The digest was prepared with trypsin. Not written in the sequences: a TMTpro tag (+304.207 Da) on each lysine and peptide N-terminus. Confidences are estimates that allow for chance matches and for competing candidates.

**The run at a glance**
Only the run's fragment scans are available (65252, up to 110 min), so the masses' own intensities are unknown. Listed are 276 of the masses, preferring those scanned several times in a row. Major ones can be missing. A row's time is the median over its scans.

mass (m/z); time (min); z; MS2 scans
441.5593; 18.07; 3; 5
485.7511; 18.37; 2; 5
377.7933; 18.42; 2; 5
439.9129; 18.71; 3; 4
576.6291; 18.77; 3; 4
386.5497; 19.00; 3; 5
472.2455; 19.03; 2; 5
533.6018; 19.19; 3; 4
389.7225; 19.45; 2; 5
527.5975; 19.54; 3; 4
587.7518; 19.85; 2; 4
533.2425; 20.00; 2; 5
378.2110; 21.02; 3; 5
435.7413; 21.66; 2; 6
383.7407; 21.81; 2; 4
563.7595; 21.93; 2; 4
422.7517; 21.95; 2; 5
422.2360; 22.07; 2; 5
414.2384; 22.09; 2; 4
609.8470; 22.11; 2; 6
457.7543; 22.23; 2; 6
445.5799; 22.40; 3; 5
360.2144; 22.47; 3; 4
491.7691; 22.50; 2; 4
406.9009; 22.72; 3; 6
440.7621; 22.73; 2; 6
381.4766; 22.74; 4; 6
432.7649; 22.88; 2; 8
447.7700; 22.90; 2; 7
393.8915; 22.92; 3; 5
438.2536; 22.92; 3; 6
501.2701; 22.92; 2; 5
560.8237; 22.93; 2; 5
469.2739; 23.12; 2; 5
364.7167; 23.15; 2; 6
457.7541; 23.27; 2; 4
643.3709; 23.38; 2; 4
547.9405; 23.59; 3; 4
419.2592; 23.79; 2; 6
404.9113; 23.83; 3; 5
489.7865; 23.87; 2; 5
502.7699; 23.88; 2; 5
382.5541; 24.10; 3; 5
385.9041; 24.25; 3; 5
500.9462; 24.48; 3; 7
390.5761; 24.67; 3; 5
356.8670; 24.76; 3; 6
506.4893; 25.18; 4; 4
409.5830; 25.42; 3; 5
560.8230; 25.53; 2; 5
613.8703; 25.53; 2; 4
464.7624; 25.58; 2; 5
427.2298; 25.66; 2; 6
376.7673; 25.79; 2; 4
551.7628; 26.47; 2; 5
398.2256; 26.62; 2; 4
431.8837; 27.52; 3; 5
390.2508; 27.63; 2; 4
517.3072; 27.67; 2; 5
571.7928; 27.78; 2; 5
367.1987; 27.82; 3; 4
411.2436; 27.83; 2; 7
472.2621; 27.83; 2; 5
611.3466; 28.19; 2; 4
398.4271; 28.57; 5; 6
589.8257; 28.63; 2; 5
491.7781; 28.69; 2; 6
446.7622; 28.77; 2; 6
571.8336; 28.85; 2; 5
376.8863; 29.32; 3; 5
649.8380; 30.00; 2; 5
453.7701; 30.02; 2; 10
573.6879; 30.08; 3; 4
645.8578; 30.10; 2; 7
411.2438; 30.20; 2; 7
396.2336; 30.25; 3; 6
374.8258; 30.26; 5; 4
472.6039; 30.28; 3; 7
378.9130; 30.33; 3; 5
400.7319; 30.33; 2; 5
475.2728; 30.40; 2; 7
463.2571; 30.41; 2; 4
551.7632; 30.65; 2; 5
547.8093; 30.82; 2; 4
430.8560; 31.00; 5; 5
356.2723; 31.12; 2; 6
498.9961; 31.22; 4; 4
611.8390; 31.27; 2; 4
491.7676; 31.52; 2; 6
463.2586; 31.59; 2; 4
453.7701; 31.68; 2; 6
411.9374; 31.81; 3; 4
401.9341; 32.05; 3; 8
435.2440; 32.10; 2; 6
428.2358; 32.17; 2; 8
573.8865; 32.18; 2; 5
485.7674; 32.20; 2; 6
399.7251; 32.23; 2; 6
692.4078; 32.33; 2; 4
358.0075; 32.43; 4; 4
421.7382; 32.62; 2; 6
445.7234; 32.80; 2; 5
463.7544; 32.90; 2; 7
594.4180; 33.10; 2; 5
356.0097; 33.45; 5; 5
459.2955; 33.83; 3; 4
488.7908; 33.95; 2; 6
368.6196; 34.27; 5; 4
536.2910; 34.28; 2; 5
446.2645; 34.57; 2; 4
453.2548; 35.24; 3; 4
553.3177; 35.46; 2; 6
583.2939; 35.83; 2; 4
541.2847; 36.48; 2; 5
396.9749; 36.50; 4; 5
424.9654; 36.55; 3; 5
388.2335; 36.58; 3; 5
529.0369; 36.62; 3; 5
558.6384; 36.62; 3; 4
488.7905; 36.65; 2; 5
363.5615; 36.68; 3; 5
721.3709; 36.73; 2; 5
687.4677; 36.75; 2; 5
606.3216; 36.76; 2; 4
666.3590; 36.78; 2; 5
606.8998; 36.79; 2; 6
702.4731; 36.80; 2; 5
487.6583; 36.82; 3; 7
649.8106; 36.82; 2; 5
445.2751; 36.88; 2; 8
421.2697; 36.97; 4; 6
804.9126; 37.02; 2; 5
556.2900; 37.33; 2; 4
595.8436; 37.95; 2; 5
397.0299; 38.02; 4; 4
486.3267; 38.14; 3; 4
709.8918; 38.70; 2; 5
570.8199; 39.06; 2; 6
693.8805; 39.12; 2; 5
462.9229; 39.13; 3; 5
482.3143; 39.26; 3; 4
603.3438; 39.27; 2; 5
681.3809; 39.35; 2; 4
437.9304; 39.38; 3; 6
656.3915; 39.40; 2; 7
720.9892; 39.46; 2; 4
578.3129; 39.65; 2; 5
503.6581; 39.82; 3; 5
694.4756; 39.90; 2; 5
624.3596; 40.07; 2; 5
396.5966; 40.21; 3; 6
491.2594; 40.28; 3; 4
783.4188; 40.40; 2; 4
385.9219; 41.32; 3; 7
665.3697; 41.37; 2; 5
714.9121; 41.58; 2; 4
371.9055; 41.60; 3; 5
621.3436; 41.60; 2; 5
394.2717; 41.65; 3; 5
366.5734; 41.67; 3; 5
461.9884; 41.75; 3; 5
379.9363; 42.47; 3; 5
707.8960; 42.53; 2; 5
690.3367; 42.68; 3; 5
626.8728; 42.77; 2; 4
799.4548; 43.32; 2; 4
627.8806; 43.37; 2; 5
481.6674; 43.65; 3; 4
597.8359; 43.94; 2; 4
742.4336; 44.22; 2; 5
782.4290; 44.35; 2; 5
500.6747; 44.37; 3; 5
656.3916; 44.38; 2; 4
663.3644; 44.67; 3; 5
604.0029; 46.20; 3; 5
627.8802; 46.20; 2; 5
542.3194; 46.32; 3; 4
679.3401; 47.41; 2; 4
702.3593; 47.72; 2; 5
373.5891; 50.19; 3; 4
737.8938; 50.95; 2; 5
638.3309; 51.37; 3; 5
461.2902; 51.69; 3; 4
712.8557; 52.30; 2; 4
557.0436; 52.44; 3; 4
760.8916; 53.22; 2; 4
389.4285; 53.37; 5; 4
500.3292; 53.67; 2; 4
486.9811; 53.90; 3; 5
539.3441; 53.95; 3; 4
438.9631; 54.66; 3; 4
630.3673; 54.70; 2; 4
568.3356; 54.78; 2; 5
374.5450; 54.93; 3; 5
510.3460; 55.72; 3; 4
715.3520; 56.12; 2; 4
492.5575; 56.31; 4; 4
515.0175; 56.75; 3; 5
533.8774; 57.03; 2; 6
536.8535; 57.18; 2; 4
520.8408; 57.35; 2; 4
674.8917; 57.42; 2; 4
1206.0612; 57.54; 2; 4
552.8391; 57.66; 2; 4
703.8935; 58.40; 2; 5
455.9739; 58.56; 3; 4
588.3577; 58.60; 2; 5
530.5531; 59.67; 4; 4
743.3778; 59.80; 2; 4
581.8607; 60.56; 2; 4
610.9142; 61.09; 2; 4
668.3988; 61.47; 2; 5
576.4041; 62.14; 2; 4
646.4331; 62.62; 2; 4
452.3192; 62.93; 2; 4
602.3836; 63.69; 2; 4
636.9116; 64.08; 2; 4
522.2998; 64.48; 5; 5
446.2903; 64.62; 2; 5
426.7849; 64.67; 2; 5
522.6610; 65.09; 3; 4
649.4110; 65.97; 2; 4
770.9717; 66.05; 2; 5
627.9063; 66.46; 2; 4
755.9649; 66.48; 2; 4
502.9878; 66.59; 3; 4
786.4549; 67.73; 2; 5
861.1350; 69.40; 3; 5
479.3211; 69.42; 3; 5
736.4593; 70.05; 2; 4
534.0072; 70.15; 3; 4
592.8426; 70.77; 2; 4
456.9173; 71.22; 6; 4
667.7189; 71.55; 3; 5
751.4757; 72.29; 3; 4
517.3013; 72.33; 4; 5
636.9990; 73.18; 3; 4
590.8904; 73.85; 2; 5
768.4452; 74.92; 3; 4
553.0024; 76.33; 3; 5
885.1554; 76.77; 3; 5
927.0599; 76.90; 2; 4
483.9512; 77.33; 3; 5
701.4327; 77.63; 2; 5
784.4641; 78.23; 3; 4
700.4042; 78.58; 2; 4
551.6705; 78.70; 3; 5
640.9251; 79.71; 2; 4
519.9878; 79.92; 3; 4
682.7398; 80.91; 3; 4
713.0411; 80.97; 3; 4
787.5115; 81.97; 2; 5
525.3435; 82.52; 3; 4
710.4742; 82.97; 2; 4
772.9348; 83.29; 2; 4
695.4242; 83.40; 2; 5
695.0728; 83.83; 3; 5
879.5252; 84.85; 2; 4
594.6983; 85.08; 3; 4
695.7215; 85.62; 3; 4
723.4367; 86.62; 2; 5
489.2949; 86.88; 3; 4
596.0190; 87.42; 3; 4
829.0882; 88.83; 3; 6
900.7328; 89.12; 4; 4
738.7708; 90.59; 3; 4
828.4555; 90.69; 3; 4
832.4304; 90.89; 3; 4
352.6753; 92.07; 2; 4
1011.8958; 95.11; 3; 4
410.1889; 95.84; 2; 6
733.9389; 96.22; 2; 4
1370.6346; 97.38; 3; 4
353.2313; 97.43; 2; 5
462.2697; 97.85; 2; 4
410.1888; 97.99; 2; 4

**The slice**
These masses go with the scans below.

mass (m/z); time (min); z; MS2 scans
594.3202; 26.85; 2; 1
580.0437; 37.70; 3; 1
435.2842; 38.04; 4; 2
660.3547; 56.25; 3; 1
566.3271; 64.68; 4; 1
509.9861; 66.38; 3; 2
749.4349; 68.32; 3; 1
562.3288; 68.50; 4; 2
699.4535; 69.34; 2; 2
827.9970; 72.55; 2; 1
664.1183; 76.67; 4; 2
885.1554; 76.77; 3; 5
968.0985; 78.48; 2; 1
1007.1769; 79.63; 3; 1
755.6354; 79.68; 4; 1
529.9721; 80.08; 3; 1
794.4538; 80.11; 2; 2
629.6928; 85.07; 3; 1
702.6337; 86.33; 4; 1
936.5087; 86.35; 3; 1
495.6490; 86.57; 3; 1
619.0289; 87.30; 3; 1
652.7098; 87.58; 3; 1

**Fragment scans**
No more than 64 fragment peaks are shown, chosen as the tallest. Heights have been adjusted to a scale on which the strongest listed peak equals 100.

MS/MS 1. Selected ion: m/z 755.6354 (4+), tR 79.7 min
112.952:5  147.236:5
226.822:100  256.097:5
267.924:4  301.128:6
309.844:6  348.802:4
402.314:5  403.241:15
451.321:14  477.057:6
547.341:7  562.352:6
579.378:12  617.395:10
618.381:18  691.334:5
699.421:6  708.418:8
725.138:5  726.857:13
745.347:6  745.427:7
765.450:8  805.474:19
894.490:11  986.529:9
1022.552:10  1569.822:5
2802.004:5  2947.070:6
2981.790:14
What it could be:
* ELAFEQMNNAEYIEVEPEQK (0.90)
Peak assignments:
403.24 y4++
451.32 y1+
547.34 b2+
562.35 y2-NH3+
579.38 y2+
618.38 b3+
708.42 y3+
765.45 b4+
805.47 y4+
894.49 b5+
1022.55 b6+

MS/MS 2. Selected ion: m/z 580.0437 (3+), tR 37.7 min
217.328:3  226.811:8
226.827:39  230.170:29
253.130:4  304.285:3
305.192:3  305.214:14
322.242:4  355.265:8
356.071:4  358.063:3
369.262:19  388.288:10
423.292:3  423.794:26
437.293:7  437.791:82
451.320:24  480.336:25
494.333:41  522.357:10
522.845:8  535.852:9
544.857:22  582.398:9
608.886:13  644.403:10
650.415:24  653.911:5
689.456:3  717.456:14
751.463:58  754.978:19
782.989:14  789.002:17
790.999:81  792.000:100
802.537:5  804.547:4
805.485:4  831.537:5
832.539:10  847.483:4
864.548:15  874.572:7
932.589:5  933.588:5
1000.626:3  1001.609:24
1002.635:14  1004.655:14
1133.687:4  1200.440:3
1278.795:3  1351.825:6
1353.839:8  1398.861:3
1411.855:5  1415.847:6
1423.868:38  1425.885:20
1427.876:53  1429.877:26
What it could be:
* KHITAGAK (0.99)
Peak assignments:
305.21 intact tag
369.26 b1++
437.79 b2++
451.32 y1+
494.33 b3++
522.36 y2+
535.85 b4-H2O++
544.86 b4++
608.89 b6++
644.40 b7++
650.42 y4+
751.46 y5+
864.55 y6+
874.57 b2+
1001.61 y7+

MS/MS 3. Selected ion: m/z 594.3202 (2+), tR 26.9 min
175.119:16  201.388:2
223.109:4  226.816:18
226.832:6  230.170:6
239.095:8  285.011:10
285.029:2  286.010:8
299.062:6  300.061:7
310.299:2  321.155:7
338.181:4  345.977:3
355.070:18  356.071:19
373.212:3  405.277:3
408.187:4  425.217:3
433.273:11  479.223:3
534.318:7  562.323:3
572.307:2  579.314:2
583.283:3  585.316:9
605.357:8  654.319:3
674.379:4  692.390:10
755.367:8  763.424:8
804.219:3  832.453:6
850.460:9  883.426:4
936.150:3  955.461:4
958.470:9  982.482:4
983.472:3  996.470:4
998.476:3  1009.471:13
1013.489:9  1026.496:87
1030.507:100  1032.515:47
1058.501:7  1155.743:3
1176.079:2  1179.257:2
What it could be:
* QTASASYR (0.99)
Peak assignments:
175.12 y1+
321.16 y2-NH3+
338.18 y2+
405.28 a1+
408.19 y3-NH3+
425.22 y3+
433.27 b1+
479.22 y4-NH3+
534.32 b2+
583.28 y5+
585.32 prec-H2O++
605.36 b3+
654.32 y6+
674.38 b4-H2O+
692.39 b4+
755.37 y7+
763.42 b5+
832.45 b6-H2O+
850.46 b6+

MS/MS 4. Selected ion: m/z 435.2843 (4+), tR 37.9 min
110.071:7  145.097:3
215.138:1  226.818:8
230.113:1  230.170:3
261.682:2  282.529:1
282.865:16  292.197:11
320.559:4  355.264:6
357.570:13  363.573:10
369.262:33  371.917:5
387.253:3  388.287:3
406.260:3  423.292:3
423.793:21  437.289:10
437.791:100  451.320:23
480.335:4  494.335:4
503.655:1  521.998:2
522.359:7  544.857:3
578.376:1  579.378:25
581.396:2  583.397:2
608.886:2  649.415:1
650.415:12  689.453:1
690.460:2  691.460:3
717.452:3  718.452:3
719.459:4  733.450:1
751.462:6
Same neutral mass as scan 2, in a different charge state and at about the same time. Shared peaks include that scan's b2++, b3++, b4++, b6++, y1+, y2+, y4+ and y5+.
What it could be:
* KHITAGAK (0.99)
Peak assignments:
110.07 imm(H)
215.14 int IT
230.11 int TAG
261.68 y2++
292.20 b2+++
363.57 b4+++
369.26 b1++
387.25 b5+++
406.26 b6+++
437.79 b2++
451.32 y1+
494.34 b3++
522.36 y2+
544.86 b4++
579.38 y3+
608.89 b6++
650.42 y4+
733.45 y5-H2O+
751.46 y5+

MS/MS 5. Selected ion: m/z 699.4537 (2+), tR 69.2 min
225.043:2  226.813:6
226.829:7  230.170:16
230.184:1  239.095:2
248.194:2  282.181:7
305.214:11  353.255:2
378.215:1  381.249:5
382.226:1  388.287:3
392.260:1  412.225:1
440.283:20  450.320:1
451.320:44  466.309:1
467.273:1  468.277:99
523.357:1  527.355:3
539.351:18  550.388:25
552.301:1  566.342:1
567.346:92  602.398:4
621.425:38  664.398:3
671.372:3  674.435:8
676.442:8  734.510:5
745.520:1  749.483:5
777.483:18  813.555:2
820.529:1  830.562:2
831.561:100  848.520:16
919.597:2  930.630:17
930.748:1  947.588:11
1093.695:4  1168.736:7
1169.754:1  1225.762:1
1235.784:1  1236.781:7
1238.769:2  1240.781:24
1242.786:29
What it could be:
* YVPIAVK (0.99)
Peak assignments:
282.18 int PIA
305.21 intact tag
381.25 int VPIA
440.28 a1+
451.32 y1+
468.28 b1+
539.35 a2+
550.39 y2+
567.35 b2+
621.43 y3+
664.40 b3+
734.51 y4+
749.48 a4+
777.48 b4+
820.53 a5+
831.56 y5+
848.52 b5+
919.60 a6+
930.63 y6+
947.59 b6+

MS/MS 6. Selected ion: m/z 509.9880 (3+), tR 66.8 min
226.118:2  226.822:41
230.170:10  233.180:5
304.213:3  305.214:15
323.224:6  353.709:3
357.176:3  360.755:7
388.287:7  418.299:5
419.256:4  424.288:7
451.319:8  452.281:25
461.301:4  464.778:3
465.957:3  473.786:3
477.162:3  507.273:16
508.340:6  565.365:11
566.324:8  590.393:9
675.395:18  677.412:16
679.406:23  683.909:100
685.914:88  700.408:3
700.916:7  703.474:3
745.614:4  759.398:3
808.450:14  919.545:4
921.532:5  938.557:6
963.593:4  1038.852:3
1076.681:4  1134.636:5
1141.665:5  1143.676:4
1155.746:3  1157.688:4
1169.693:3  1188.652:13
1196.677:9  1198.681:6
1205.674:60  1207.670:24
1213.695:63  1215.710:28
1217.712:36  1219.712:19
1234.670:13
What it could be:
* FLNELKR (0.85)
* FINELKR (0.15)
The sequence fits with Ile and with Leu.
Peak assignments (best match):
304.21 y2++
305.21 intact tag
360.76 y3++
424.29 a1+
452.28 b1+
473.79 y5-NH3++
565.37 b2+
590.39 y2-NH3+
679.41 b3+
703.47 y3-NH3+
808.45 b4+
921.53 b5+
963.59 y5+
1076.68 y6+

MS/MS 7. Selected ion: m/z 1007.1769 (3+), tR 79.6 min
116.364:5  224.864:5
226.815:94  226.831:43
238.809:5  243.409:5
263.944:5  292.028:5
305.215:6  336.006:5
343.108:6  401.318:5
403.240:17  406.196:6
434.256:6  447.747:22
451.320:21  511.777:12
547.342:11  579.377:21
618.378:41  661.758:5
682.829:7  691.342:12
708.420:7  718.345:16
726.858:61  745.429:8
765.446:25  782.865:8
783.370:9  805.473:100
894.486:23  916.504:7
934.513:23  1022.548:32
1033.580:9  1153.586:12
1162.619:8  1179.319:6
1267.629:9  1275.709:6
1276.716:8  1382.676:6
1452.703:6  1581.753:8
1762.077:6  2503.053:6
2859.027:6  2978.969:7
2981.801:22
Same neutral mass as scan 1, at another charge and at about the same time. The peaks in common include that scan's b4+, b5+, b6+, y1+, y2+, y3+, y4+ and y4++.
What it could be:
* ELAFEQMNNAEYIEVEPEQK (0.99)
Peak assignments:
305.22 intact tag
403.24 y4++
406.20 int EYI
434.26 b1+
451.32 y1+
547.34 b2+
579.38 y2+
618.38 b3+
708.42 y3+
765.45 b4+
805.47 y4+
894.49 b5+
916.50 y5-H2O+
934.51 y5+
1022.55 b6+
1033.58 y6+
1153.59 b7+
1162.62 y7+
1267.63 b8+
1275.71 y8+
1276.72 y8+ isotope
1452.70 b10+
1581.75 b11+

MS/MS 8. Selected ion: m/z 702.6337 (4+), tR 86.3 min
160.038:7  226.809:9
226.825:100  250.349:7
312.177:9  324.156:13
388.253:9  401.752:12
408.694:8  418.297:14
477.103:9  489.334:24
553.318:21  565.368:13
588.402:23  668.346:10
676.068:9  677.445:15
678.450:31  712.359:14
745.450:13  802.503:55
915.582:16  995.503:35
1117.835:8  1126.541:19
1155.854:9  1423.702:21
What it could be:
* LAVDVIVNAANPSLMGGGGVDGAIHR (0.90)
Peak assignments:
312.18 y2+
418.30 b1+
489.33 b2+
553.32 y5+
588.40 b3+
668.35 y6+
712.36 y15++
802.50 b5+
915.58 b6+
995.50 y11+
1126.54 y12+
1423.70 y15+

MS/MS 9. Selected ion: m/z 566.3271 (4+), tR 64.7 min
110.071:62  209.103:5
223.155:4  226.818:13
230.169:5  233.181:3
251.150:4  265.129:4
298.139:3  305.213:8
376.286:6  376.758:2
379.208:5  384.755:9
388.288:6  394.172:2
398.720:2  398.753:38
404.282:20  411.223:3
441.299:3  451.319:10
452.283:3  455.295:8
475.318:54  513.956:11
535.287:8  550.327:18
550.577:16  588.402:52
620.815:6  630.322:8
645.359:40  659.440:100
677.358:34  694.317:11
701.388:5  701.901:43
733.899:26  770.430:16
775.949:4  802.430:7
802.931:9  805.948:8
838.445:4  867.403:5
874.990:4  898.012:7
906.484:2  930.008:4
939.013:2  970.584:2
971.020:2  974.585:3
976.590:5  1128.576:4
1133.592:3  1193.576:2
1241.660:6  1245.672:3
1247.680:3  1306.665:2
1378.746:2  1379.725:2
What it could be:
* VALAHLLNREEM[+15.9949]NK (0.99)
Peak assignments:
110.07 imm(H)
209.10 int AH
223.16 int HL-CO
251.15 int HL
305.21 intact tag
376.29 a1+
398.75 b5++
404.28 b1+
451.32 y1+
455.30 b6++
475.32 b2+
535.29 y10+++
550.33 prec-CH4SO++++
550.58 prec-CH4SO++++ isotope
588.40 b3+
620.82 y7++
645.36 y8-CH4SO++
659.44 b4+
677.36 y8++
701.90 y9-CH4SO++
733.90 y9++
770.43 y10-CH4SO++
775.95 b11++
802.43 y10++
802.93 y10++ isotope
898.01 y13-CH4SO++
906.48 b13++
930.01 y13++

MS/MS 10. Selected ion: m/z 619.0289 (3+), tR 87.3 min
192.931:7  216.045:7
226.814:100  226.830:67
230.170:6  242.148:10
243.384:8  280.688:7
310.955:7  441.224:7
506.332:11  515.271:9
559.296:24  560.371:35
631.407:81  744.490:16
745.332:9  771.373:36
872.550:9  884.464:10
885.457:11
What it could be:
* AIAALQVLPDTPWR (0.99)
Peak assignments:
242.15 int LQ
441.22 y3-NH3+
559.30 y4+
560.37 b3+
631.41 b4+
744.49 b5+
771.37 y6+
872.55 b6+
884.46 y7+

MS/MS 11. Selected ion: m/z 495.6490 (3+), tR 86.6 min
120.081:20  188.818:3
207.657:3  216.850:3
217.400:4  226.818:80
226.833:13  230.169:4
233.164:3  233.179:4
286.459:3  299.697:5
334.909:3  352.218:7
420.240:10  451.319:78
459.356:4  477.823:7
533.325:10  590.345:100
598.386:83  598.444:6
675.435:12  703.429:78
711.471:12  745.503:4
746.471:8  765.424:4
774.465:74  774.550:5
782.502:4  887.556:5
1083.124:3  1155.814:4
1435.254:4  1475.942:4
What it could be:
* DLGLALFK (0.85)
* DLGLAIFK (0.15)
The sequence fits with Ile and with Leu.
Peak assignments (best match):
120.08 imm(F)
299.70 y2++
420.24 b1+
451.32 y1+
533.33 b2+
590.35 b3+
598.39 y2+
675.44 a4+
703.43 b4+
711.47 y3+
746.47 a5+
774.47 b5+
782.50 y4+
887.56 b6+

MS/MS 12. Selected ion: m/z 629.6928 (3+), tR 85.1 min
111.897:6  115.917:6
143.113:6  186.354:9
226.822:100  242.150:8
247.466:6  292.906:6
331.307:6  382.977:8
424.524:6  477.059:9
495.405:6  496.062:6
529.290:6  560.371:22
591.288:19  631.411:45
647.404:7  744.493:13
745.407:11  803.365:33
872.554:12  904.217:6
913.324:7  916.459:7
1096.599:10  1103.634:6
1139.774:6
Relative to scan 10, the neutral mass is about 31.99 Da heavier. The peaks in common include scan 10's b3+, b4+, b5+ and b6+. Moved by the same mass: that scan's y4+ to 591.29, y6+ to 803.37, y7+ to 916.46.
What it could be:
* AIAALQVLPDTPW[+31.9898]R (0.85)
* something else (0.15)
Peak assignments:
560.37 b3+
591.29 y4+
631.41 b4+
744.49 b5+
803.37 y6+
872.55 b6+
916.46 y7+

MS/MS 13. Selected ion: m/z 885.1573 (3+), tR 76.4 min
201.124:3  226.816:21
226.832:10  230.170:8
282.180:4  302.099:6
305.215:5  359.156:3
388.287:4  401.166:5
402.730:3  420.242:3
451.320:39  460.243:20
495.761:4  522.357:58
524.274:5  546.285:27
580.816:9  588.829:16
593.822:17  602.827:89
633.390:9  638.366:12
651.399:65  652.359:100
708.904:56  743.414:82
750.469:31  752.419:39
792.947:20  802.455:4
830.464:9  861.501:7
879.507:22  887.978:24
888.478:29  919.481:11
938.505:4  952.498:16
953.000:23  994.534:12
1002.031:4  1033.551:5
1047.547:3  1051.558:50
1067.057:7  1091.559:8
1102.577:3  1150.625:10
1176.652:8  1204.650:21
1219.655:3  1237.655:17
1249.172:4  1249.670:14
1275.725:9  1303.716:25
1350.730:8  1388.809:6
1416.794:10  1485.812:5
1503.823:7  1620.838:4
What it could be:
* DRVEDATLVLSVGDEVEAK (0.99)
Peak assignments:
201.12 int LS
302.10 int GDE
305.22 intact tag
359.16 int SVGD
401.17 int VGDE
402.73 b4++
420.24 b1+
451.32 y1+
460.24 b5++
495.76 b6++
522.36 y2+
546.29 b7++
593.82 b8-H2O++
602.83 b8++
633.39 y3-H2O+
651.40 y3+
652.36 b9++
708.90 b10++
743.41 b11-H2O++
750.47 y4+
752.42 b11++
792.95 b12-H2O++
830.46 b13++
861.50 y5-H2O+
879.51 y5+
887.98 b14++
888.48 b14++ isotope
919.48 b5+
952.50 b15++
953.00 b15++ isotope
994.53 y6+
1002.03 b16++
1033.55 y7-H2O+
1051.56 y7+
1091.56 b7+
1150.63 y8+
1176.65 a8+
1204.65 b8+
1219.66 y9-H2O+
1237.66 y9+
1275.73 a9+
1303.72 b9+
1350.73 y10+
1388.81 a10+
1416.79 b10+
1485.81 b11-H2O+
1503.82 b11+

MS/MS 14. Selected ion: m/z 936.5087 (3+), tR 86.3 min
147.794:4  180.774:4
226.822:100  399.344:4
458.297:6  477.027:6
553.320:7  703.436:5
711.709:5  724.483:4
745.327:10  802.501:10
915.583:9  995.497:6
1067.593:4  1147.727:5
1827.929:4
Same neutral mass as scan 8, at another charge and at about the same time. The peaks in common include scan 8's b5+, b6+, y5+ and y11+.
What it could be:
* LAVDVIVNAANPSLMGGGGVDGAIHR (0.60)
* something else (0.40)
Peak assignments:
553.32 y5+
703.44 b4+
802.50 b5+
915.58 b6+
995.50 y11+

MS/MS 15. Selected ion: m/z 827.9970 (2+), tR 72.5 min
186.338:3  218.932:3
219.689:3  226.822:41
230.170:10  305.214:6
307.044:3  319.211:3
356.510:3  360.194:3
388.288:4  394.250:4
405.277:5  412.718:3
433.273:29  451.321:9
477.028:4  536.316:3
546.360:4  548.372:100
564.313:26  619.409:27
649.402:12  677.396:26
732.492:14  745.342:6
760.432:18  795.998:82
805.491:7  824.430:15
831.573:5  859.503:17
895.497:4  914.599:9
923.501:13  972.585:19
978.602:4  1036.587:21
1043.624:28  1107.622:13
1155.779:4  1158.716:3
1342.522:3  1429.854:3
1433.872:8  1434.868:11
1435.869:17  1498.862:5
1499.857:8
What it could be:
* QMIM[+15.9949]VLAPK (0.99)
Peak assignments:
305.21 intact tag
360.19 int IM[+15.9949]V
405.28 a1+
433.27 b1+
451.32 y1+
536.32 a2+
548.37 y2+
564.31 b2+
619.41 y3+
649.40 a3+
677.40 b3+
732.49 y4+
760.43 b4-CH4SO+
796.00 prec-CH4SO++
824.43 b4+
859.50 b5-CH4SO+
914.60 y6-CH4SO+
923.50 b5+
972.59 b6-CH4SO+
978.60 y6+
1036.59 b6+
1043.62 b7-CH4SO+
1107.62 b7+
1158.72 y8-CH4SO+

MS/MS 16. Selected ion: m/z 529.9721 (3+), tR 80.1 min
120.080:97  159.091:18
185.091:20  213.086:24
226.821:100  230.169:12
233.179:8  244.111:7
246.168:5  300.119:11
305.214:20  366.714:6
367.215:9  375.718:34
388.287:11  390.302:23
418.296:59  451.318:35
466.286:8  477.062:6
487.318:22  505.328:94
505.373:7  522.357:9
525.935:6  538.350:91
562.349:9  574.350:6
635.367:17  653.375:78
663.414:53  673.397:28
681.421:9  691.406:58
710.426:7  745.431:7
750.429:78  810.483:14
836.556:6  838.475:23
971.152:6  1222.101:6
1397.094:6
What it could be:
* ISWFPDSK (0.99)
Peak assignments:
120.08 imm(F)
159.09 imm(W)
185.09 int PD-CO
213.09 int PD
300.12 int PDS
305.21 intact tag
366.71 y4-H2O++
375.72 y4++
390.30 a1+
418.30 b1+
451.32 y1+
487.32 b2-H2O+
505.33 b2+
538.35 y2+
635.37 y3-H2O+
653.38 y3+
663.41 a3+
673.40 b3-H2O+
691.41 b3+
750.43 y4+
810.48 a4+
838.48 b4+

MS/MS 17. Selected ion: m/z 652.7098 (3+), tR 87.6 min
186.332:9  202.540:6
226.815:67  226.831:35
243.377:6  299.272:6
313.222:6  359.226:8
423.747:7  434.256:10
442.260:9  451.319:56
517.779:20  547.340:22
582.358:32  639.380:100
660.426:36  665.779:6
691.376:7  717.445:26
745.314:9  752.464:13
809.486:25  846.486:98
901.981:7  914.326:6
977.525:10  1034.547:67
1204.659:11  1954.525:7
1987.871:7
What it could be:
* EILGEMGLGLGMK (0.99)
Peak assignments:
434.26 b1+
451.32 y1+
547.34 b2+
582.36 y2+
639.38 y3+
660.43 b3+
717.45 b4+
752.46 y4+
809.49 y5+
846.49 b5+
977.53 b6+
1034.55 b7+
1204.66 b9+

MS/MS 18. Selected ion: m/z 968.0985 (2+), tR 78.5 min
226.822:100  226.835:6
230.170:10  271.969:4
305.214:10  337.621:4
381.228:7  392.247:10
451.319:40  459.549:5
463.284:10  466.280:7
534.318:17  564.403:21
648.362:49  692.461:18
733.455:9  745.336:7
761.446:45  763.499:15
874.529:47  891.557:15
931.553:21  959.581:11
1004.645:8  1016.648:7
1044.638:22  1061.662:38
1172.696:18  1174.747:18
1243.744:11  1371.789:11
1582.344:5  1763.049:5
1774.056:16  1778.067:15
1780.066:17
What it could be:
* SAANILGLQAQIK (0.99)
Peak assignments:
305.21 intact tag
392.25 b1+
451.32 y1+
463.28 b2+
534.32 b3+
564.40 y2+
648.36 b4+
692.46 y3+
733.46 a5+
761.45 b5+
763.50 y4+
874.53 b6+
891.56 y5+
931.55 b7+
959.58 prec-NH3++
1004.65 y6+
1016.65 a8+
1044.64 b8+
1061.66 y7+
1172.70 b9+
1174.75 y8+
1371.79 b11+

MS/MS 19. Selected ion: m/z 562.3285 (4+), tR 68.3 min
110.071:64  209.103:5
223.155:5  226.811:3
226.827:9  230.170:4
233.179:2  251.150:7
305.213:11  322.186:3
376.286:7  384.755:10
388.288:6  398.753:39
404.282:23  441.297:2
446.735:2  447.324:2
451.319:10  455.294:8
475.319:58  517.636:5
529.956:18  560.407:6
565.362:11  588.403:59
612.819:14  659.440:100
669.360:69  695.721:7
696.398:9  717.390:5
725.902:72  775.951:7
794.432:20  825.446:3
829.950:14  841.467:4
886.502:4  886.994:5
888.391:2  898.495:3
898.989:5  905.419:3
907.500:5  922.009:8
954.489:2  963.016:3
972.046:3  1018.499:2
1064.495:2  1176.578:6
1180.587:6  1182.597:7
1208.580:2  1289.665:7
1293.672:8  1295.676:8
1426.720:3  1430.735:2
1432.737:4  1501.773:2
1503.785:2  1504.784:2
Against scan 9, this peptide measures about 15.99 Da lighter. Recurring here: that scan's b1+, b2+, b3+, b4+, b5++, b6++, b11++ and y1+. Shifted by that mass, divided by the ion's charge: scan 9's b13++ to 898.50, y7++ to 612.82, y8++ to 669.36, y9++ to 725.90, y10++ to 794.43.
What it could be:
* VALAHLLNREEMNK (0.99)
Peak assignments:
110.07 imm(H)
209.10 int AH
223.16 int HL-CO
251.15 int HL
305.21 intact tag
322.19 int LAH
376.29 a1+
398.75 b5++
404.28 b1+
447.32 a2+
451.32 y1+
455.29 b6++
475.32 b2+
517.64 b11+++
529.96 y10+++
560.41 a3+
565.36 y2+
588.40 b3+
612.82 y7++
659.44 b4+
669.36 y8++
696.40 y3+
717.39 y9-NH3++
725.90 y9++
775.95 b11++
794.43 y10++
825.45 y4+
829.95 y11++
841.47 b12++
898.50 b13++
922.01 y13++
954.49 y5+

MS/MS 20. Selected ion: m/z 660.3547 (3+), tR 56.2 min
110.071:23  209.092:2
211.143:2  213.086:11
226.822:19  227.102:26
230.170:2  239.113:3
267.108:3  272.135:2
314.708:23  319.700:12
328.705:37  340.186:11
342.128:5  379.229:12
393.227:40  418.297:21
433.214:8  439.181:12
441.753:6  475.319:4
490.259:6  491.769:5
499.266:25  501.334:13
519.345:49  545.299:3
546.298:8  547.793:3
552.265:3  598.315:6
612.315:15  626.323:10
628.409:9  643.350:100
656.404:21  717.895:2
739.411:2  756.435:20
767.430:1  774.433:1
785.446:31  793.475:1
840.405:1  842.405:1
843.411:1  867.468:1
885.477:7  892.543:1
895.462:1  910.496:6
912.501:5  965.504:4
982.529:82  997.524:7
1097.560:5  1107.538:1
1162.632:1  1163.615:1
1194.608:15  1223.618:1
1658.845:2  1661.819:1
What it could be:
* ITHEPDPEIPLGSNR (0.99)
Peak assignments:
110.07 imm(H)
209.09 int EP-H2O
211.14 int IP
213.09 int PD
227.10 int EP
239.11 int TH
267.11 int HE
272.14 y2-NH3+
319.70 b3-H2O++
328.71 b3++
340.19 int PEI
342.13 int EPD
393.23 b4++
418.30 b1+
433.21 y4+
439.18 int EPDP
441.75 b5++
490.26 b6-H2O++
491.77 y9++
499.27 b6++
501.33 b2-H2O+
519.35 b2+
546.30 y5+
547.79 b7++
552.27 int PDPEI
612.32 b8++
626.32 y6-NH3+
628.41 a3+
643.35 y6+
656.40 b3+
739.41 y7-NH3+
756.44 y7+
767.43 b4-H2O+
785.45 b4+
867.47 y8-H2O+
885.48 y8+
965.50 y9-NH3+
982.53 y9+
997.52 b6+
1097.56 y10+
1194.61 y11+
1223.62 b8+

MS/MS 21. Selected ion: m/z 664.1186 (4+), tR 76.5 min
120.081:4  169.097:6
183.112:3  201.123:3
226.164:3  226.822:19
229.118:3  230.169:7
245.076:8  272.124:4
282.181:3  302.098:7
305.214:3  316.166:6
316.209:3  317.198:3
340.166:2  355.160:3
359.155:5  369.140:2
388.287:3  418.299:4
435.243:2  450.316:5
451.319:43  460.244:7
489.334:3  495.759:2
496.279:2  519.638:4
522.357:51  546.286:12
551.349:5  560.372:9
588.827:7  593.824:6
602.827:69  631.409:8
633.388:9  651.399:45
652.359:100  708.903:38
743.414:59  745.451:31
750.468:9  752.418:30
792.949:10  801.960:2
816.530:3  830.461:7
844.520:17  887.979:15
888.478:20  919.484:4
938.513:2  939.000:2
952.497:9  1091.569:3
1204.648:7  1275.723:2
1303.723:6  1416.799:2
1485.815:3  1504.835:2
The same neutral mass as scan 13, at another charge and at about the same time. The peaks in common include that scan's b11++, b13++, b14++, b15++, y1+, y2+, y3+ and y4+.
What it could be:
* DRVEDATLVLSVGDEVEAK (0.99)
Peak assignments:
183.11 int LS-H2O
201.12 int LS
226.16 y1++
229.12 int VE
245.08 int ED
272.12 int VGD
302.10 int GDE
305.21 intact tag
317.20 y3-H2O++
359.16 int SVGD
451.32 y1+
460.24 b5++
495.76 b6++
522.36 y2+
546.29 b7++
593.82 b8-H2O++
602.83 b8++
633.39 y3-H2O+
651.40 y3+
652.36 b9++
708.90 b10++
743.41 b11-H2O++
750.47 y4+
752.42 b11++
792.95 b12-H2O++
801.96 b12++
830.46 b13++
887.98 b14++
888.48 b14++ isotope
919.48 b5+
952.50 b15++
1091.57 b7+
1204.65 b8+
1275.72 a9+
1303.72 b9+
1416.80 b10+
1485.82 b11-H2O+

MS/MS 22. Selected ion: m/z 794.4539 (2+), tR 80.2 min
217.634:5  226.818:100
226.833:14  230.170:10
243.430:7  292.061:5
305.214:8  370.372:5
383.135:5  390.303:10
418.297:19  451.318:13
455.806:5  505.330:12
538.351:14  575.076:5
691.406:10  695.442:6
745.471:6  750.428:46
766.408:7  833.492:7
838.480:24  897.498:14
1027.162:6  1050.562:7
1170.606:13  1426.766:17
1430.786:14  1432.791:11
The same neutral mass as scan 16, in a different charge state and at about the same time. Recurring here: that scan's b1+, b2+, b3+, b4+, y1+, y2+ and y4+.
What it could be:
* ISWFPDSK (0.99)
Peak assignments:
305.21 intact tag
390.30 a1+
418.30 b1+
451.32 y1+
505.33 b2+
538.35 y2+
691.41 b3+
750.43 y4+
838.48 b4+
897.50 y5+
1050.56 b6+
1170.61 y7+

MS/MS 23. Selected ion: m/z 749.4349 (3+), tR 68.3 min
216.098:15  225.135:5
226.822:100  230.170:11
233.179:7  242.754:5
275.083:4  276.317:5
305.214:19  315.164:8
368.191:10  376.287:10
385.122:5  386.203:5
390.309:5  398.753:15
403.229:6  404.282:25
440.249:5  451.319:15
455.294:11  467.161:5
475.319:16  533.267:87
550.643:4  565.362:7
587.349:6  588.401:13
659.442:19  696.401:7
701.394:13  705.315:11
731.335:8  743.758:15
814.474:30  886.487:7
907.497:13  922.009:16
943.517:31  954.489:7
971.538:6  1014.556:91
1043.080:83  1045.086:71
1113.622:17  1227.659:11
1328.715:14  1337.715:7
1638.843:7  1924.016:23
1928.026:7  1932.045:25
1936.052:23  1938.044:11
The same neutral mass as scan 19, in a different charge state and at about the same time. The peaks in common include that scan's b4+, b5++, b6++, y1+, y2+, y3+, y5+ and y13++.
What it could be:
* VALAHLLNREEMNK (0.99)
Peak assignments:
305.21 intact tag
376.29 a1+
398.75 b5++
404.28 b1+
451.32 y1+
455.29 b6++
475.32 b2+
565.36 y2+
588.40 b3+
659.44 b4+
696.40 y3+
743.76 prec-NH3+++
886.49 y12++
922.01 y13++
954.49 y5+
1337.72 y8+

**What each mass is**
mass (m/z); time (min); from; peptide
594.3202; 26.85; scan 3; QTASASYR
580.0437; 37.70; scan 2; KHITAGAK
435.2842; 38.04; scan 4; KHITAGAK
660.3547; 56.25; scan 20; ITHEPDPEIPLGSNR
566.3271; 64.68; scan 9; VALAHLLNREEM[+15.9949]NK
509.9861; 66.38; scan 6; FLNELKR
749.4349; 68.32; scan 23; VALAHLLNREEMNK
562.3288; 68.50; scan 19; VALAHLLNREEMNK
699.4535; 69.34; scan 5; YVPIAVK
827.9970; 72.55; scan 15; QMIM[+15.9949]VLAPK
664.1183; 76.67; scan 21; DRVEDATLVLSVGDEVEAK
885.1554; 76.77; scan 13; DRVEDATLVLSVGDEVEAK
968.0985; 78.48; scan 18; SAANILGLQAQIK
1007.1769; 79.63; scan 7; ELAFEQMNNAEYIEVEPEQK
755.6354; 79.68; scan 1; ELAFEQMNNAEYIEVEPEQK
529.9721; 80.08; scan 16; ISWFPDSK
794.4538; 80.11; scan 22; ISWFPDSK
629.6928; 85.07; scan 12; AIAALQVLPDTPW[+31.9898]R
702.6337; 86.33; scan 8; LAVDVIVNAANPSLMGGGGVDGAIHR
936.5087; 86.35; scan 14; LAVDVIVNAANPSLMGGGGVDGAIHR (uncertain)
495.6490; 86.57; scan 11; DLGLALFK
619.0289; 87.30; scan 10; AIAALQVLPDTPWR
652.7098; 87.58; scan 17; EILGEMGLGLGMK